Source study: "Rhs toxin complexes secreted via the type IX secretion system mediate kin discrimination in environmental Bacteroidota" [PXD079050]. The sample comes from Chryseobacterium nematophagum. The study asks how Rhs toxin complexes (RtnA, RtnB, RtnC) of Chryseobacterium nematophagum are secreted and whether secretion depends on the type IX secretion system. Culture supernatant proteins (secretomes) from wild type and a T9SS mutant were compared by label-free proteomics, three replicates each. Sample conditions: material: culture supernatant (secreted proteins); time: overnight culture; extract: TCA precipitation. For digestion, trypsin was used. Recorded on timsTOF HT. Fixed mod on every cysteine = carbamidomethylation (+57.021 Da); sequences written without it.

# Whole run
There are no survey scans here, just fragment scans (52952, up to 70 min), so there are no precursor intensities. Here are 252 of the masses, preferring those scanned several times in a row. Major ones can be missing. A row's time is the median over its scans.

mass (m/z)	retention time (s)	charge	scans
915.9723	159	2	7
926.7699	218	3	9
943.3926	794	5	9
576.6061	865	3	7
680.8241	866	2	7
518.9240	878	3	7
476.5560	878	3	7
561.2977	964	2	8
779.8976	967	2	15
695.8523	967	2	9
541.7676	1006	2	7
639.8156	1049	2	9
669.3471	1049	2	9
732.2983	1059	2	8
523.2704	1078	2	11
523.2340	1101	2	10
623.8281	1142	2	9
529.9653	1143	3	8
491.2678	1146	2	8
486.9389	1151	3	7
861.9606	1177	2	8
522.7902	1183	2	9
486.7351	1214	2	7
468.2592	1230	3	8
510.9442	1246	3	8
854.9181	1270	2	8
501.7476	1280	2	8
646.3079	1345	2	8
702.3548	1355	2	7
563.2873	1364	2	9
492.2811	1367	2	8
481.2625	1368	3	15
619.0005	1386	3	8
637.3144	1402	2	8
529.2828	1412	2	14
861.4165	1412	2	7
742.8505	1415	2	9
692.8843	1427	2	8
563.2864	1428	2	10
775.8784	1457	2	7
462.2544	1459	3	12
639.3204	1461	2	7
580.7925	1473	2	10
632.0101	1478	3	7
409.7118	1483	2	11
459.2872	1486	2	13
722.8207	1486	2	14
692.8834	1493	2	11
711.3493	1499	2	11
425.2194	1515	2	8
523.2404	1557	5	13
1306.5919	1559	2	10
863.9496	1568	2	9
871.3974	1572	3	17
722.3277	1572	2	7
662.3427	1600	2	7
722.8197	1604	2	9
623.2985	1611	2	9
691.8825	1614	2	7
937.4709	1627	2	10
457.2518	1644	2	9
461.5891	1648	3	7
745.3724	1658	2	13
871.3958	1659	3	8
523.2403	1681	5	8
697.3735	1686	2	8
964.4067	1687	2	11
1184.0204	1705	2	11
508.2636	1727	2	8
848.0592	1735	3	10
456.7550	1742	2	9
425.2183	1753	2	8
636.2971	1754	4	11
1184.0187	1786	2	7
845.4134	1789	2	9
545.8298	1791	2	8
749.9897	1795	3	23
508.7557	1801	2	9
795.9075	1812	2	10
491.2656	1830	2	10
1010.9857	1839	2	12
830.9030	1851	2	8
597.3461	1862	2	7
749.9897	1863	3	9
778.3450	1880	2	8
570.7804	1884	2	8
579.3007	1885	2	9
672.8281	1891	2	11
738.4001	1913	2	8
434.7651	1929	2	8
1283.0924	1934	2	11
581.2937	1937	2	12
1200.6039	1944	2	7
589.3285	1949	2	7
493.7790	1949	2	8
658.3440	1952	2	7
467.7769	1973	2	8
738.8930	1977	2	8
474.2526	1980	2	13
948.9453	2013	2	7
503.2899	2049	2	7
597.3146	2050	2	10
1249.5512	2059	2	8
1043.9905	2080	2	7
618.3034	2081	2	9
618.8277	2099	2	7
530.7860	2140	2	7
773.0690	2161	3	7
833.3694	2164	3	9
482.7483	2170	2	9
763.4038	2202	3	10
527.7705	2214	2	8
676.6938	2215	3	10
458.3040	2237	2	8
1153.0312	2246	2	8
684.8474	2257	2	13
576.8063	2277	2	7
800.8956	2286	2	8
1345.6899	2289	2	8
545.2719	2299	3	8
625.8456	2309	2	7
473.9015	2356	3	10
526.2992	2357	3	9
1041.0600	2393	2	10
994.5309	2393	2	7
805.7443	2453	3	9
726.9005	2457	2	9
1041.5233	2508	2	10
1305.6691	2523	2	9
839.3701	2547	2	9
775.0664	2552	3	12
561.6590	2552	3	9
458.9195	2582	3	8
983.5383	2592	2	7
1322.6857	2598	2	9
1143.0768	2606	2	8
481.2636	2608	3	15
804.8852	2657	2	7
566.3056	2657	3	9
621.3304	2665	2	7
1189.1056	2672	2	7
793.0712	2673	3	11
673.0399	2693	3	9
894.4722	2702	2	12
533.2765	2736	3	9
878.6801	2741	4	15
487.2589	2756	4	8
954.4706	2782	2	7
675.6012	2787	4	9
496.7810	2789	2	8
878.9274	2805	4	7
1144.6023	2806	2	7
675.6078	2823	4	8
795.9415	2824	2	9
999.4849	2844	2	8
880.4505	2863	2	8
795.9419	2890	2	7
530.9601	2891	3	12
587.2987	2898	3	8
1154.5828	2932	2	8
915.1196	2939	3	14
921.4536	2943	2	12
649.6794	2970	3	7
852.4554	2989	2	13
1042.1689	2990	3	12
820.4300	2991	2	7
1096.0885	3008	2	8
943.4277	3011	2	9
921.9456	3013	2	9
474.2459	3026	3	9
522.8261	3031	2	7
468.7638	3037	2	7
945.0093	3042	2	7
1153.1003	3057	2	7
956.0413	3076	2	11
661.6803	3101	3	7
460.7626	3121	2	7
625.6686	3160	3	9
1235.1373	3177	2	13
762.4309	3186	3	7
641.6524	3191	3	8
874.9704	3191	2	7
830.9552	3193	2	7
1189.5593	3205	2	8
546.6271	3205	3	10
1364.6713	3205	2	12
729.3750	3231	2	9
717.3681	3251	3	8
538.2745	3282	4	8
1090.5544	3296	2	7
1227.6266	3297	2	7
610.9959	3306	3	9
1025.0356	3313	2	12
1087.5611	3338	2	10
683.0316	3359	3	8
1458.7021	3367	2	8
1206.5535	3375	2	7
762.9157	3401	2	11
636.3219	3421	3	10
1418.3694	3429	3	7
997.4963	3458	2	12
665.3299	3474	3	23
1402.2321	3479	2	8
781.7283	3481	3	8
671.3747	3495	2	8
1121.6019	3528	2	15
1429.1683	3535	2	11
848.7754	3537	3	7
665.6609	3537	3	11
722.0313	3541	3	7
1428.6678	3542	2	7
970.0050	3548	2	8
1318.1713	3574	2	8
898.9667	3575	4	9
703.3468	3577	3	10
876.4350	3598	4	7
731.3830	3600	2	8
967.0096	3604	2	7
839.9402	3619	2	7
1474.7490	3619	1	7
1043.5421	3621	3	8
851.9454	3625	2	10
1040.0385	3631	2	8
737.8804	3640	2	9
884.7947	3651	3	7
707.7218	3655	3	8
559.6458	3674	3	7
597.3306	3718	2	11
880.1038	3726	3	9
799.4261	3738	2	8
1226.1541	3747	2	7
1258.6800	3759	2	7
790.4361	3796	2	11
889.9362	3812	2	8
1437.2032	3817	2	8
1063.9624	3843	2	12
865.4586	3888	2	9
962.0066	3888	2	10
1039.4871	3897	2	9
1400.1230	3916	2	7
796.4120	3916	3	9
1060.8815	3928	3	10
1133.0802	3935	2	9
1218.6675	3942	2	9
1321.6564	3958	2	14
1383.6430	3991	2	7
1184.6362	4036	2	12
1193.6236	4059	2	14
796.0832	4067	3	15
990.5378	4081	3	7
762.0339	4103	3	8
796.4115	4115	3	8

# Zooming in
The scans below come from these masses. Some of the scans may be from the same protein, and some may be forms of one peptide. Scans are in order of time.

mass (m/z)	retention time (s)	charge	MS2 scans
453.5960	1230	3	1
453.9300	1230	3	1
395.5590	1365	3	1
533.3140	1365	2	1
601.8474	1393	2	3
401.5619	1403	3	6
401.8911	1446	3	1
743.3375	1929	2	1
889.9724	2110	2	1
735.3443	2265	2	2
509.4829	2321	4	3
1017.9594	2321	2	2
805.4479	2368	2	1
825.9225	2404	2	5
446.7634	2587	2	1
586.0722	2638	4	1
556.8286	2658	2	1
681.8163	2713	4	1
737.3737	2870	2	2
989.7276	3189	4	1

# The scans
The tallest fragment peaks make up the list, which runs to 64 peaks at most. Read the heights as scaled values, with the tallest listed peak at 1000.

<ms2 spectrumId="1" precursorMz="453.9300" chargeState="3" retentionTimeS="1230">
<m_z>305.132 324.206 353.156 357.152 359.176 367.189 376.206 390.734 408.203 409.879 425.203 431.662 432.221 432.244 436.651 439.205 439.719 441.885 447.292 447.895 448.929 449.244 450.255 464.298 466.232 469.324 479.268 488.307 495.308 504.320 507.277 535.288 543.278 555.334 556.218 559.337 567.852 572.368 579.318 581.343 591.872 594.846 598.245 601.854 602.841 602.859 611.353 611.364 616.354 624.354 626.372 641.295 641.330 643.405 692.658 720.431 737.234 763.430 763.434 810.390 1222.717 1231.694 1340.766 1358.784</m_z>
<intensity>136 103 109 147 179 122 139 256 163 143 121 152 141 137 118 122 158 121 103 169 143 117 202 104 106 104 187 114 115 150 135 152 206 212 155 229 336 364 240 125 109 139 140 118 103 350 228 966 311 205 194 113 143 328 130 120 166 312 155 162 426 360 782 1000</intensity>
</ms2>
Candidates, best first:
* HSQLLHAGAIRR picked at isotope +1 - 0.99
Protein: Phosphoribosylamine--glycine ligase (purD, A0A3M7LCL0)
Matched peaks:
b3	353.156
y7^2	390.734
b9-18^2	449.244
b4	466.232
y9-17^2	495.308
y5-17	555.334
y10-17^2	559.337
y10^2	567.852
y5	572.368
b5	579.318
y11-17^2	602.841
y11^2	611.364
y6-17	626.372
y6	643.405
y7-17	763.434
p	1358.784

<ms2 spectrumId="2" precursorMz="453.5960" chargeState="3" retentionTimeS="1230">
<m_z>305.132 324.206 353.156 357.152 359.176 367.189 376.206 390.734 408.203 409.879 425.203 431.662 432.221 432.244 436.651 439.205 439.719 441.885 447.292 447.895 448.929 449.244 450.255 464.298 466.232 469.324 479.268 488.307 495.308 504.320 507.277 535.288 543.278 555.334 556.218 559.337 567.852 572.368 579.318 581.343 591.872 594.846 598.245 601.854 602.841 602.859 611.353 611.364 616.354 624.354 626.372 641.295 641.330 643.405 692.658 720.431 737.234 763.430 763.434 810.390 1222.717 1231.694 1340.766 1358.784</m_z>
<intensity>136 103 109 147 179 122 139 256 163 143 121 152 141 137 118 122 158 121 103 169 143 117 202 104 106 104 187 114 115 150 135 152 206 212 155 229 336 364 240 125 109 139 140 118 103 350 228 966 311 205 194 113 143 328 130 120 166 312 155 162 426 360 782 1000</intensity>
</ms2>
Candidates, best first:
* HSQLLHAGAIRR - 0.99
Protein: Phosphoribosylamine--glycine ligase (purD, A0A3M7LCL0)
Matched peaks:
b3	353.156
y7^2	390.734
b9-18^2	449.244
b4	466.232
y9-17^2	495.308
y5-17	555.334
y10-17^2	559.337
y10^2	567.852
y5	572.368
b5	579.318
y11-17^2	602.841
y11^2	611.364
y6-17	626.372
y6	643.405
y7-17	763.434
p	1358.784

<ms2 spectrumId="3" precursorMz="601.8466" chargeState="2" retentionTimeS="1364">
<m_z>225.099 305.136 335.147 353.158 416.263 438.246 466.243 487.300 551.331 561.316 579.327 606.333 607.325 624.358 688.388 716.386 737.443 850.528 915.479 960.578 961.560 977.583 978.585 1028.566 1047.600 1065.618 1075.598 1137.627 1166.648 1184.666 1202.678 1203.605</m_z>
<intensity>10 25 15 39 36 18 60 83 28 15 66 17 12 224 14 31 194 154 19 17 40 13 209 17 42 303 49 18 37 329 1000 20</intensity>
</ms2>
Compared with scan 2, this peptide measures about 156.09 Da lighter. Recurring here: that scan's b3, b4 and b5.
Candidates, best first:
* HSQLLHAGAIR - 0.99
Protein: Phosphoribosylamine--glycine ligase (purD, A0A3M7LCL0)
Matched peaks:
b2	225.099
b3-18	335.147
b3	353.158
y4	416.263
a4	438.246
b4	466.243
y5	487.300
a5	551.331
b5-18	561.316
b5	579.327
y6	624.358
a6	688.388
b6	716.386
y7	737.443
y8	850.528
b9	915.479
y9-17	961.560
y9	978.585
b10	1028.566
y10-18	1047.600
y10	1065.618
p	1202.678

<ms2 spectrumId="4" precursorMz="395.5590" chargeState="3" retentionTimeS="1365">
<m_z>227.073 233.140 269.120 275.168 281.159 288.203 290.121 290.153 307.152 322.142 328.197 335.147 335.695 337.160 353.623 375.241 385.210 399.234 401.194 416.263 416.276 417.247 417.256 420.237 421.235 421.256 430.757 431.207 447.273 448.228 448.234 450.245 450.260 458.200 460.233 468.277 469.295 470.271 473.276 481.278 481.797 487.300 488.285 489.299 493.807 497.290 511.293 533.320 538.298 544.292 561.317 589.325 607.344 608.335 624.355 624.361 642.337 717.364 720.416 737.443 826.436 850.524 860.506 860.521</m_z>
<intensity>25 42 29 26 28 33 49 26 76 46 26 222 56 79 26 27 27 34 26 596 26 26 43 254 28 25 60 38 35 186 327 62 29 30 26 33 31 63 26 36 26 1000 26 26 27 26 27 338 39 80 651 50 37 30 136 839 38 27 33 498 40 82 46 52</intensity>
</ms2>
Compared with scan 3, the neutral mass is about 18.02 Da lighter. Recurring here: that scan's y4, y5, y6, y7 and y8. Shifted by that mass: scan 3's b4 to 448.228, b5 to 561.317.
Candidates, best first:
* HS[Dehydrated]QLLHAGAIR - 0.80
* another sequence or form - 0.20
Protein: Phosphoribosylamine--glycine ligase (purD, A0A3M7LCL0), if the peptide is right
Matched peaks:
b5^2	281.159
y2	288.203
a3	307.152
b3	335.147
HAGA internal	337.160
b7^2	385.210
y4-17	399.234
y4	416.263
y8-17^2	417.256
a4	420.237
b4-17	431.207
b4	448.228
y5-17	470.271
y9-17^2	481.278
y5	487.300
a5	533.320
b5-17	544.292
b5	561.317
y6	624.355
y7-17	720.416
y7	737.443
b8	826.436
y8	850.524

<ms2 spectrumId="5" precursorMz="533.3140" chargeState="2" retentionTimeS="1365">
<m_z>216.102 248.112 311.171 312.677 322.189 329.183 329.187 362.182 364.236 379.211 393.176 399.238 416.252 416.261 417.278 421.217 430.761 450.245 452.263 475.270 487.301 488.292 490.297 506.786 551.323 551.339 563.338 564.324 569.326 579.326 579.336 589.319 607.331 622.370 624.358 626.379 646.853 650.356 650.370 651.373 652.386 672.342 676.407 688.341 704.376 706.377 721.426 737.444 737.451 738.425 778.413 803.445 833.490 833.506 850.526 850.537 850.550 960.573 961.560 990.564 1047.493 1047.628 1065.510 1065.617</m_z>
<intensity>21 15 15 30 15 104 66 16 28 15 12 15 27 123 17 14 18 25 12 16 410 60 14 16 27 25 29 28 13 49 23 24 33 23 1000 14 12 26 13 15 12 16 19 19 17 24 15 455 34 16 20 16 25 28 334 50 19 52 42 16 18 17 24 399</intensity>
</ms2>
Compared with scan 3, the neutral mass is about 137.07 Da lighter. The peaks in common include that scan's y4, y5, y6, y7 and y8. Moved by the same mass: scan 3's b4 to 329.183 (b3 here), b6 to 579.326 (b5 here), b9 to 778.413 (b8 here).
Candidates, best first:
* SQLLHAGAIR - 0.99
Protein: Phosphoribosylamine--glycine ligase (purD, A0A3M7LCL0)
Matched peaks:
b2	216.102
b3-18	311.171
y6^2	312.677
LHA internal	322.189
b3	329.183
LLH internal	364.236
LHAG internal	379.211
y4-17	399.238
y4	416.261
y5	487.301
b5	579.326
y6-17	607.331
a6	622.370
y6	624.358
b6	650.356
y7	737.444
b8	778.413
y8-17	833.506
y8	850.526
y9-17	961.560
p	1065.617

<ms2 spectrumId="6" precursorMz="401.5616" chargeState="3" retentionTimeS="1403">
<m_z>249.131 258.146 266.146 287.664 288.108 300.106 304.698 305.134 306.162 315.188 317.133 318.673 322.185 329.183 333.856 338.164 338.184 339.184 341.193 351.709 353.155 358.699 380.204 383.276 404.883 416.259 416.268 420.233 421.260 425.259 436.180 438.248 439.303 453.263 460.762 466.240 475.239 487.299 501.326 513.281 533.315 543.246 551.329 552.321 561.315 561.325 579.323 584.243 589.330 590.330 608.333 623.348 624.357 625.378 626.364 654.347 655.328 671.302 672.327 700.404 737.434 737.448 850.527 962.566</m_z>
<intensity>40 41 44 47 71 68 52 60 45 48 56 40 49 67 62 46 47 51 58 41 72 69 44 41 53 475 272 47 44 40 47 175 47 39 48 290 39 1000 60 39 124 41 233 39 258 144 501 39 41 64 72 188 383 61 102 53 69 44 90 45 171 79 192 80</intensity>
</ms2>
Same neutral mass as scan 3, at another charge. Shared peaks include scan 3's b3, b4, b5, y4, y5, y6, y7 and y8.
Candidates, best first:
* HSQLLHAGAIR - 0.99
Protein: Phosphoribosylamine--glycine ligase (purD, A0A3M7LCL0)
Matched peaks:
LHA internal	322.185
SQL internal	329.183
b3	353.155
b6^2	358.699
y4	416.259
a4	438.248
b4	466.240
y5	487.299
y10^2	533.315
a5	551.329
b5-18	561.315
b5	579.323
y6	624.357
y7	737.448
y8	850.527

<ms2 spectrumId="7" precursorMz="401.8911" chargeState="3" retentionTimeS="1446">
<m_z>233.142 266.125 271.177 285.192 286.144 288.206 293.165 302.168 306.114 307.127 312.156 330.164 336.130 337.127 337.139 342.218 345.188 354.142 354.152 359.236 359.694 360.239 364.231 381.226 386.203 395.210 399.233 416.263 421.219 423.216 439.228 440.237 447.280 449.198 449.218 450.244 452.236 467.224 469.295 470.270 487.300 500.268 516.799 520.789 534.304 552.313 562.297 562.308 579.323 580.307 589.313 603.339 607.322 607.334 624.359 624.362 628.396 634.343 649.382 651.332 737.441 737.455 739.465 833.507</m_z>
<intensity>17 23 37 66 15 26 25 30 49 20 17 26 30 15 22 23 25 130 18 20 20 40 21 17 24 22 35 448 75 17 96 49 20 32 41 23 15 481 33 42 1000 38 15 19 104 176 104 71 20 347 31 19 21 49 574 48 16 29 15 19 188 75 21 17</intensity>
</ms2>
Relative to scan 3, this peptide measures about 0.97 Da heavier. Recurring here: that scan's y4, y5, y6 and y7. Shifted by that mass: scan 3's b4 to 467.224, b5 to 580.307.
Candidates, best first:
* HSQ[Deamidated]LLHAGAIR - 0.95
Protein: Phosphoribosylamine--glycine ligase (purD, A0A3M7LCL0)
Matched peaks:
HAG internal	266.125
y2-17	271.177
y2	288.206
SQ[Deamidated]L-18 internal	312.156
SQ[Deamidated]L internal	330.164
b3-18	336.130
y3-17	342.218
b3	354.142
y3	359.236
y4-17	399.233
y4	416.263
b8^2	423.216
a4	439.228
b4-18	449.218
b4	467.224
y5-17	470.270
y5	487.300
a5	552.313
b5-18	562.297
b5	580.307
y6-17	607.334
y6	624.359
y7	737.441
y8-17	833.507

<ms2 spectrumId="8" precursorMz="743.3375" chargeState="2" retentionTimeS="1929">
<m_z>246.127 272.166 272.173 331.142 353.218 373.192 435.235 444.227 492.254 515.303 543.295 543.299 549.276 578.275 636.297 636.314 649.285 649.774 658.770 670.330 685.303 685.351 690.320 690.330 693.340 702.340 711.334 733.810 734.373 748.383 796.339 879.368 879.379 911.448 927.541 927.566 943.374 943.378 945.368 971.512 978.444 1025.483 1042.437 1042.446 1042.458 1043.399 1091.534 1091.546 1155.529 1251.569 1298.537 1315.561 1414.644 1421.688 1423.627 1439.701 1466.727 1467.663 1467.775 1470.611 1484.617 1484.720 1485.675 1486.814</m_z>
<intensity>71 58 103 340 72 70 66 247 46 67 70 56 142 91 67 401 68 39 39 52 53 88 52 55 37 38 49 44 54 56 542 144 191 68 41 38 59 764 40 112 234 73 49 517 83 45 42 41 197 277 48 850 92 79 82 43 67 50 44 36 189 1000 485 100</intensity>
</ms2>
Candidates, best first:
* AVCLVM[Oxidation]CSGGYPR - 0.99
Protein: Phosphoribosylamine--glycine ligase (purD, A0A3M7LCL0)
Matched peaks:
y2	272.173
b3	331.142
VCL internal	373.192
y3	435.235
b4	444.227
y4	492.254
a5	515.303
b5	543.295
y5	549.276
y10^2	578.275
y6	636.314
y11-18^2	649.285
y11-17^2	649.774
b6	690.330
p-64^2	711.334
y7	796.339
y8-64	879.379
y8	943.374
y9-64	978.444
y9	1042.446
y10-64	1091.534
y10	1155.529
y11-17	1298.537
y11	1315.561
y12	1414.644

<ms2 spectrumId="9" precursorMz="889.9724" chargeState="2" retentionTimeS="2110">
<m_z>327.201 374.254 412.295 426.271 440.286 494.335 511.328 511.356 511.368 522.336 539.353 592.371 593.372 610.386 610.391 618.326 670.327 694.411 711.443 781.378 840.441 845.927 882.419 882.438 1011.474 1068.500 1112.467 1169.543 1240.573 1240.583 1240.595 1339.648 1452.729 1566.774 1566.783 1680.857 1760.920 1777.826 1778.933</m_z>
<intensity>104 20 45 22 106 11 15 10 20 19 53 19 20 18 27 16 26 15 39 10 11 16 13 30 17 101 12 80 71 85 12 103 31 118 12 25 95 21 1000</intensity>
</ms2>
Candidates, best first:
* VLNIVATGETYEDARK - 0.99
Protein: Phosphoribosylamine--glycine ligase (purD, A0A3M7LCL0)
Matched peaks:
b3	327.201
y3	374.254
a4	412.295
b4	440.286
a5	511.356
b5-17	522.336
b5	539.353
b6-18	592.371
b6-17	593.372
b6	610.391
y5	618.326
y12^2	670.327
b7-17	694.411
b7	711.443
y6	781.378
y15^2	840.441
y7	882.438
y8	1011.474
y9	1068.500
y10	1169.543
y11	1240.583
y12	1339.648
y13	1452.729
y14	1566.774
p	1778.933

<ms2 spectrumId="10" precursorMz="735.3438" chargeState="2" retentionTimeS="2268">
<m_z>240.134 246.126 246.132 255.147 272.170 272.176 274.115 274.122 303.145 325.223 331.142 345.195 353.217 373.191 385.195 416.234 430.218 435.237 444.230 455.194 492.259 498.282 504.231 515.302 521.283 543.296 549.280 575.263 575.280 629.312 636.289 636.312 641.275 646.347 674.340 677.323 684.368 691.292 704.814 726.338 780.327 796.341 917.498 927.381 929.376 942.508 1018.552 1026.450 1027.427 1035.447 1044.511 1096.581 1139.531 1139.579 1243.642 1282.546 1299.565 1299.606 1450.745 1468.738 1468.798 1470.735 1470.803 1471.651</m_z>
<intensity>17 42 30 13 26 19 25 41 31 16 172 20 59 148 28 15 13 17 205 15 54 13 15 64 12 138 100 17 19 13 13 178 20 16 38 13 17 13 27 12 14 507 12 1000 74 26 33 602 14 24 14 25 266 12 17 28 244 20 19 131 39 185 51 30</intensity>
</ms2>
Relative to scan 8, the neutral mass is about 15.99 Da lighter. Shared peaks include scan 8's b4, b5, y2, y3, y4, y5, y6 and y7. Moved by the same mass: scan 8's b6 to 674.340, y8 to 927.381, y9 to 1026.450, y10 to 1139.531, y11 to 1299.565.
Candidates, best first:
* AVCLVMCSGGYPR - 0.99
Protein: Phosphoribosylamine--glycine ligase (purD, A0A3M7LCL0)
Matched peaks:
CL-28 internal	246.126
y2-17	255.147
y2	272.170
CL internal	274.122
a3	303.145
b3	331.142
VCL internal	373.191
a4	416.234
y3	435.237
b4	444.230
y8-18^2	455.194
y4	492.259
CLVM internal	504.231
a5	515.302
b5	543.296
y5	549.280
y6	636.312
y11-18^2	641.275
b6	674.340
p-18^2	726.338
y7	796.341
y8	927.381
y9	1026.450
b10	1035.447
y10	1139.531
y11-17	1282.546
y11	1299.565

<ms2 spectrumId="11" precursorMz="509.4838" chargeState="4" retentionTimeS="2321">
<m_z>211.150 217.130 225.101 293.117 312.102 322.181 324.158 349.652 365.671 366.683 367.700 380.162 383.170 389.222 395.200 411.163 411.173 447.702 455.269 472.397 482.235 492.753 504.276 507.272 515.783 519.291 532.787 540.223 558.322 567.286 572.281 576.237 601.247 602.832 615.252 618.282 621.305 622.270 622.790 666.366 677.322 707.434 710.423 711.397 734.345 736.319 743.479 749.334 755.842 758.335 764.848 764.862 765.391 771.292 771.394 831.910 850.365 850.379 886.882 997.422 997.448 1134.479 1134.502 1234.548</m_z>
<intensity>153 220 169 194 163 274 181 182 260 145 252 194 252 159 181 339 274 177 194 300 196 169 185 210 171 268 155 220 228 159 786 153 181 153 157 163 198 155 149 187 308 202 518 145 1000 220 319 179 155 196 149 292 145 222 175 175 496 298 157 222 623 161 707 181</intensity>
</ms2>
Candidates, best first:
* VYEDASHVHFDYSFYR - 0.90
Protein: Phosphoribosylamine--glycine ligase (purD, A0A3M7LCL0)
Matched peaks:
y4	572.281
y12-18^2	755.842
y12^2	764.848
y6	850.379
y14^2	886.882
y7	997.448
y8	1134.502

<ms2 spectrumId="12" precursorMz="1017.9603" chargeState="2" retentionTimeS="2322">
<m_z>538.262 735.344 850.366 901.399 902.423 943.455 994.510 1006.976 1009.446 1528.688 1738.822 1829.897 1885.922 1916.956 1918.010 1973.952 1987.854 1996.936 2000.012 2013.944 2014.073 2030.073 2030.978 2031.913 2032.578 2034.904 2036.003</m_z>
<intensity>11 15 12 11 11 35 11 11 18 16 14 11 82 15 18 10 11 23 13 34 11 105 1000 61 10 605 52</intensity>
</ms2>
Candidates, best first:
* VYEDASHVHFDYSFYR - 0.90
Protein: Phosphoribosylamine--glycine ligase (purD, A0A3M7LCL0)
Matched peaks:
y5	735.344
y6	850.366
b8	901.399
p-17^2	1009.446
y12	1528.688
p	2034.904

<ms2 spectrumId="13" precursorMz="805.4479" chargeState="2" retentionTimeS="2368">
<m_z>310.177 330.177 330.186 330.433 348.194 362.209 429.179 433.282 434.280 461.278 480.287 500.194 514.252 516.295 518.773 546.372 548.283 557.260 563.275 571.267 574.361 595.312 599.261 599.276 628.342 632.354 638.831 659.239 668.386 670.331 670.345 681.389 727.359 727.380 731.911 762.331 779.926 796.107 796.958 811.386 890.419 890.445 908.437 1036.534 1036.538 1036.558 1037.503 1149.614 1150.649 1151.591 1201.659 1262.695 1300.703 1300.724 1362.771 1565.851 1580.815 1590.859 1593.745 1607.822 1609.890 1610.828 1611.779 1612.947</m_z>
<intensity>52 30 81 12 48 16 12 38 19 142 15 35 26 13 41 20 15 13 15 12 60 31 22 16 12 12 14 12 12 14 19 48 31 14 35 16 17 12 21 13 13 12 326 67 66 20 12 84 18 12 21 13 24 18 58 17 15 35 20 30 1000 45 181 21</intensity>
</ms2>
Candidates, best first:
* FTVIIKPTDDAVYK - 0.99
Protein: Biopolymer transporter ExbD (D1631_17605, A0A3M7L7X5)
Matched peaks:
y2	310.177
b3-18	330.177
b3	348.194
a4	433.282
b4	461.278
y4	480.287
y9^2	518.773
b5	574.361
y5	595.312
y12^2	681.389
y13^2	731.911
y7	811.386
y8-18	890.419
y8	908.437
y9	1036.534
y10	1149.614
b11	1201.659
y11	1262.695
b12	1300.724
p	1609.890

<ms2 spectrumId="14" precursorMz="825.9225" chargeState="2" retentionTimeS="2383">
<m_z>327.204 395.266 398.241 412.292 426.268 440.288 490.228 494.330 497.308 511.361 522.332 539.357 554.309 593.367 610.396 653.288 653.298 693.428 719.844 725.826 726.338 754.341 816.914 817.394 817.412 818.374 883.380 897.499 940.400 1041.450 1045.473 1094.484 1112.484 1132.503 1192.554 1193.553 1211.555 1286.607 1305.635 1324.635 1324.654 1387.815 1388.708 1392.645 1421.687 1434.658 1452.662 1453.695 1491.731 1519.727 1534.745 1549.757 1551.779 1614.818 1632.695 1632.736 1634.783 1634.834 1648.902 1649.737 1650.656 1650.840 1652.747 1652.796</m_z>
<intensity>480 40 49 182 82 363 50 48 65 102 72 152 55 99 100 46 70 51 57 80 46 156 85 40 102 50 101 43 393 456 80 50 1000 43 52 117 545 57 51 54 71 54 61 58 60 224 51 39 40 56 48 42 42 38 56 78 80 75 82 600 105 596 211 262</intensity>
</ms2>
Against scan 9, this peptide measures about 128.10 Da lighter. Recurring here: that scan's b3, b4, b5 and b6. Moved by the same mass: scan 9's y5 to 490.228 (y4 here), y6 to 653.288 (y5 here), y7 to 754.341 (y6 here), y8 to 883.380 (y7 here), y9 to 940.400 (y8 here).
Candidates, best first:
* VLNIVATGETYEDAR - 0.99
Protein: Phosphoribosylamine--glycine ligase (purD, A0A3M7LCL0)
Matched peaks:
b3	327.204
NIVA internal	398.241
a4	412.292
b4	440.288
y4	490.228
a5	511.361
b5-17	522.332
b5	539.357
b6-17	593.367
b6	610.396
y5	653.288
b7-18	693.428
y13^2	719.844
y6	754.341
p-18^2	816.914
p-17^2	817.412
y7	883.380
b9	897.499
y8	940.400
y9	1041.450
y10-18	1094.484
y10	1112.484
y11-18	1193.553
y11	1211.555
y12	1324.635
y14-17	1534.745
y14	1551.779
p	1650.840

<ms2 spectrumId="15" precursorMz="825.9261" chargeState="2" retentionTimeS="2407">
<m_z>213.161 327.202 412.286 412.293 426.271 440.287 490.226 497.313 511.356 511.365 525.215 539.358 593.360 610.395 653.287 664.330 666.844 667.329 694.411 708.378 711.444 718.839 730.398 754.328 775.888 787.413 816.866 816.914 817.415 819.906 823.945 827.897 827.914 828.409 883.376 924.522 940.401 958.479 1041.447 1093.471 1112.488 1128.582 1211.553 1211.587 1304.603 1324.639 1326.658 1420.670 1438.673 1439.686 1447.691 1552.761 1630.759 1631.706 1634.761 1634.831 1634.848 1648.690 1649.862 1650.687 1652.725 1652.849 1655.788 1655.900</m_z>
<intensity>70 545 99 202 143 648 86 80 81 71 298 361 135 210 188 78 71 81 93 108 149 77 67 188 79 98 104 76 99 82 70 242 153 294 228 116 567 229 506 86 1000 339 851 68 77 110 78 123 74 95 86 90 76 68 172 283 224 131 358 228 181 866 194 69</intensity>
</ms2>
The same precursor as scan 14 and at about the same time. Shared peaks include scan 14's y5, y6, y7, y8, y9, y10, y11 and y12.
Candidates, best first:
* VLNIVATGETYEDAR - 0.99
Protein: Phosphoribosylamine--glycine ligase (purD, A0A3M7LCL0)
Matched peaks:
b2	213.161
b3	327.202
a4	412.293
b4	440.287
y4	490.226
b5	539.358
b6-17	593.360
b6	610.395
y5	653.287
b7-17	694.411
b7	711.444
y6	754.328
p-18^2	816.914
p-17^2	817.415
y7	883.376
y8	940.401
y9	1041.447
y10	1112.488
y11	1211.553
y12	1324.639
y13-18	1420.670
y13	1438.673
y13+i	1439.686

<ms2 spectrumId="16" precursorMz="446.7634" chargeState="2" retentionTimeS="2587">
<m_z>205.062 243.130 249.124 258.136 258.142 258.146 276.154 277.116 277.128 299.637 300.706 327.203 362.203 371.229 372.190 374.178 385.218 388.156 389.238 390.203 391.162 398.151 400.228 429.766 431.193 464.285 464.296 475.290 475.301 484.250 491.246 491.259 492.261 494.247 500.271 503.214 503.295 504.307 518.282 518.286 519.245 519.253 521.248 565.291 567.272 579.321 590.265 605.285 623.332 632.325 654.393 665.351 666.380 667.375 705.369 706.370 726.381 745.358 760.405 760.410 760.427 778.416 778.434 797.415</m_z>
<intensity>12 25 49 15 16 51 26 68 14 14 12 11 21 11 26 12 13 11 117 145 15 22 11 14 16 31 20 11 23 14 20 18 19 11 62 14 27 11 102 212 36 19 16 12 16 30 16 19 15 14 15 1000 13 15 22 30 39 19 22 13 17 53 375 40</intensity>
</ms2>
Candidates, best first: no confident match

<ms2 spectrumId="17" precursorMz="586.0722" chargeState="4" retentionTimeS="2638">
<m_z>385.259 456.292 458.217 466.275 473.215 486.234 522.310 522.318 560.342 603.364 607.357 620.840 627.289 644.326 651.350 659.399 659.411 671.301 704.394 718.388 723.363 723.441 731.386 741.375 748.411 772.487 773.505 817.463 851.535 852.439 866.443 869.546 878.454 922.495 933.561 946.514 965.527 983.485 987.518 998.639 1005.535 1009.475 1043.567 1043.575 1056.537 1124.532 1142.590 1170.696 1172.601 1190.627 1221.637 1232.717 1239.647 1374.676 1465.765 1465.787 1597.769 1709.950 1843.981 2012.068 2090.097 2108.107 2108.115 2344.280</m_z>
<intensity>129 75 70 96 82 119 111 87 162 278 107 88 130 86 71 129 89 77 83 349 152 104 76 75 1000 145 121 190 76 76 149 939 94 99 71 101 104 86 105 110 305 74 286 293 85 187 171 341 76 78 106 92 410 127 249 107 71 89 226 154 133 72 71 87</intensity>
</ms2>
Candidates, best first:
* VADIVILKDHINMMPEHPLR - 0.90
Protein: Purine nucleoside phosphorylase (D1632_17085, A0A3M7L7N0)
Matched peaks:
y3	385.259
y4	522.318
y5	651.350
y6-17	731.386
y6	748.411
y15^2	922.495
y9	1124.532
y11	1374.676
y15	1843.981

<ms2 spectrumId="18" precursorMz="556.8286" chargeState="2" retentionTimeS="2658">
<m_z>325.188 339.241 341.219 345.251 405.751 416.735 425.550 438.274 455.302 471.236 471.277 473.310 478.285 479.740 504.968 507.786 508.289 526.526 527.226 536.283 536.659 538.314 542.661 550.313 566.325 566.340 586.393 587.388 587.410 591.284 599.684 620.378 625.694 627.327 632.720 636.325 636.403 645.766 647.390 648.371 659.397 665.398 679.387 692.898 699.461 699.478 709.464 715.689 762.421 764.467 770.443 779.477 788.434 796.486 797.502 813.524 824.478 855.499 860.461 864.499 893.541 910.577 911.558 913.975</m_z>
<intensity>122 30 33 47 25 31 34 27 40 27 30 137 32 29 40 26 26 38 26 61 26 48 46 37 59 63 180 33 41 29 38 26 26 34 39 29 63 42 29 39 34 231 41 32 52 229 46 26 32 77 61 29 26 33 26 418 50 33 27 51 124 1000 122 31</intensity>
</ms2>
Candidates, best first:
* AMPNIIQVVK - 0.99
Protein: Purine nucleoside phosphorylase (D1632_17085, A0A3M7L7N0)
Matched peaks:
PNI internal	325.188
NII internal	341.219
y3	345.251
PNII internal	438.274
y4-18	455.302
y4	473.310
y5	586.393
PNIIQV internal	665.398
y6	699.478
y7	813.524
y8-17	893.541
y8	910.577

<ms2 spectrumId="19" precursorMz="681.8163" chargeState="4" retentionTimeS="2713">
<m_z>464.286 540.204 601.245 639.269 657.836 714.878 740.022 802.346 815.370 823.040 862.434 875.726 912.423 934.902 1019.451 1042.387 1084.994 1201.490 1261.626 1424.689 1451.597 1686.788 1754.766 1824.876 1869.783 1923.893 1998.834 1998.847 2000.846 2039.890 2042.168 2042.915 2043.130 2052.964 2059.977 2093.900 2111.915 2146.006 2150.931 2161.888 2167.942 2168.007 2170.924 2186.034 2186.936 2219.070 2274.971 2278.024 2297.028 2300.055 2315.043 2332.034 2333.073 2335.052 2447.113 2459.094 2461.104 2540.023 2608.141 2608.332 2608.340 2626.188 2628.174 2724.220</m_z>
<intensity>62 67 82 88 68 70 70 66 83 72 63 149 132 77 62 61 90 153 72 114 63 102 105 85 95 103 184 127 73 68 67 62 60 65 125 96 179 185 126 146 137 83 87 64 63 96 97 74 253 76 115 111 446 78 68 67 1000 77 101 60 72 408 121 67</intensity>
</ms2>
Candidates, best first:
* VYEDASHVHFDYSFYREDIGKF - 0.90
Protein: Phosphoribosylamine--glycine ligase (purD, A0A3M7LCL0)
Matched peaks:
y4	464.286
y18^3	740.022
b7	802.346
y21^3	875.726
y14^2	912.423
y10	1261.626
y11	1424.689
y13	1686.788
y16	2059.977
y19-18	2315.043
y19	2333.073
y21-17	2608.141

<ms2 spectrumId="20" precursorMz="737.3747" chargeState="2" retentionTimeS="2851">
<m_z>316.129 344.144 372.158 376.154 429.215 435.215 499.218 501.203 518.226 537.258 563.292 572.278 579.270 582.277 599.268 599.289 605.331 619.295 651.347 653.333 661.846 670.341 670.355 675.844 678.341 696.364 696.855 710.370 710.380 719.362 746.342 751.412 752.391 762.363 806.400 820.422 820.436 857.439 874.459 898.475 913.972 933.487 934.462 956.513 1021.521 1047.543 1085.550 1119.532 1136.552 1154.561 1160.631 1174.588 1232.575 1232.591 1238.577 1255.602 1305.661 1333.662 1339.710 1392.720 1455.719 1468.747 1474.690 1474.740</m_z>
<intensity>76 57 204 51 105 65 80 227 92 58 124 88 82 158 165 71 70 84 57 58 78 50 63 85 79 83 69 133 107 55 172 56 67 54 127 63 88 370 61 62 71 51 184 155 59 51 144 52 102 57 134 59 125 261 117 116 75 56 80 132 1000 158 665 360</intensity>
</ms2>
Candidates, best first: none found
Several fragments fit a peptide of similar m/z: WELLQQVDTSTR (2+), giving b2 316.129, b3 429.215, y5 579.270, b5 670.355, y6 678.341, y7 806.400, y8 934.462, y9 1047.543, y10 1160.631

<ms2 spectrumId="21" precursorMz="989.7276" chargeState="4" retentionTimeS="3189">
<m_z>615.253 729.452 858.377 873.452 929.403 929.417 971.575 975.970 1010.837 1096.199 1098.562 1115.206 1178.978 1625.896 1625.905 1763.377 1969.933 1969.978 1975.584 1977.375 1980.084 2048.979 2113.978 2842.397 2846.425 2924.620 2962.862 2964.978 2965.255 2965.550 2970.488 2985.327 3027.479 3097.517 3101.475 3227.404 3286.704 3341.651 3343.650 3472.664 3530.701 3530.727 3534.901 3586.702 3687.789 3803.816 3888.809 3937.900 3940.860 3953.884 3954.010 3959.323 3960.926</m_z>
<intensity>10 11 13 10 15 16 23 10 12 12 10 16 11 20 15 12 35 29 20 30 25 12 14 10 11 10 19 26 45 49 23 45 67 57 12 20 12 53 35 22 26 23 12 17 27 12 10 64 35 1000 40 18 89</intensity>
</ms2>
Candidates, best first:
* GPNTGGMGSVAPSPEFTQEHYADFEQHILEPTITGLK - 0.90
Protein: Phosphoribosylamine--glycine ligase (purD, A0A3M7LCL0)
Matched peaks:
b7	615.253
y7	729.452
b10	858.377
b11	929.417
y9	971.575
y14	1625.896
b28	2985.327
y26	3027.479
b30	3227.404
y30	3341.651
y31	3472.664
y33	3586.702
y34	3687.789

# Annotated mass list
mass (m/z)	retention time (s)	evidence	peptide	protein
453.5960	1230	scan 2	HSQLLHAGAIRR	purD
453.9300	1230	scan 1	HSQLLHAGAIRR picked at isotope +1	purD
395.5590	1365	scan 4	HS[Dehydrated]QLLHAGAIR (uncertain)	purD, if the peptide is right
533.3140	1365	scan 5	SQLLHAGAIR	purD
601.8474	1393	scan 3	HSQLLHAGAIR	purD
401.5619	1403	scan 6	HSQLLHAGAIR	purD
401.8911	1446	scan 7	HSQ[Deamidated]LLHAGAIR	purD
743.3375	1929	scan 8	AVCLVM[Oxidation]CSGGYPR	purD
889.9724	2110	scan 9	VLNIVATGETYEDARK	purD
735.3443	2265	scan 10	AVCLVMCSGGYPR	purD
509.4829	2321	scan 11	VYEDASHVHFDYSFYR	purD
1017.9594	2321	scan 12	VYEDASHVHFDYSFYR	purD
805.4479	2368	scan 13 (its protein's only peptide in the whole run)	FTVIIKPTDDAVYK	Biopolymer transporter ExbD (A0A3M7L7X5) (rests on one peptide)
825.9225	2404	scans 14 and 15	VLNIVATGETYEDAR	purD
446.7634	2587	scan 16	not assigned	-
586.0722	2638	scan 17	VADIVILKDHINMMPEHPLR	Purine nucleoside phosphorylase (A0A3M7L7N0)
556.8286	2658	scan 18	AMPNIIQVVK	Purine nucleoside phosphorylase (A0A3M7L7N0)
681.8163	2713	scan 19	VYEDASHVHFDYSFYREDIGKF	purD
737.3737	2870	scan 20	not assigned	-
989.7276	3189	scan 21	GPNTGGMGSVAPSPEFTQEHYADFEQHILEPTITGLK	purD

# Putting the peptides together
- Scans 1, 2, 3, 5, 6, 7, 8, 9, 10, 11, 12, 14, 15, 19 and 21: 9 peptides of Phosphoribosylamine--glycine ligase (purD, A0A3M7LCL0). These scans cover residues 220-256, 324-336, 352-363, 374-389 and 391-412 of its 412 residues. Scan 4 may belong here too.
- Scans 17 and 18: 2 peptides of Purine nucleoside phosphorylase (D1632_17085, A0A3M7L7N0). These scans cover residues 121-140 and 255-264 of its 270 residues.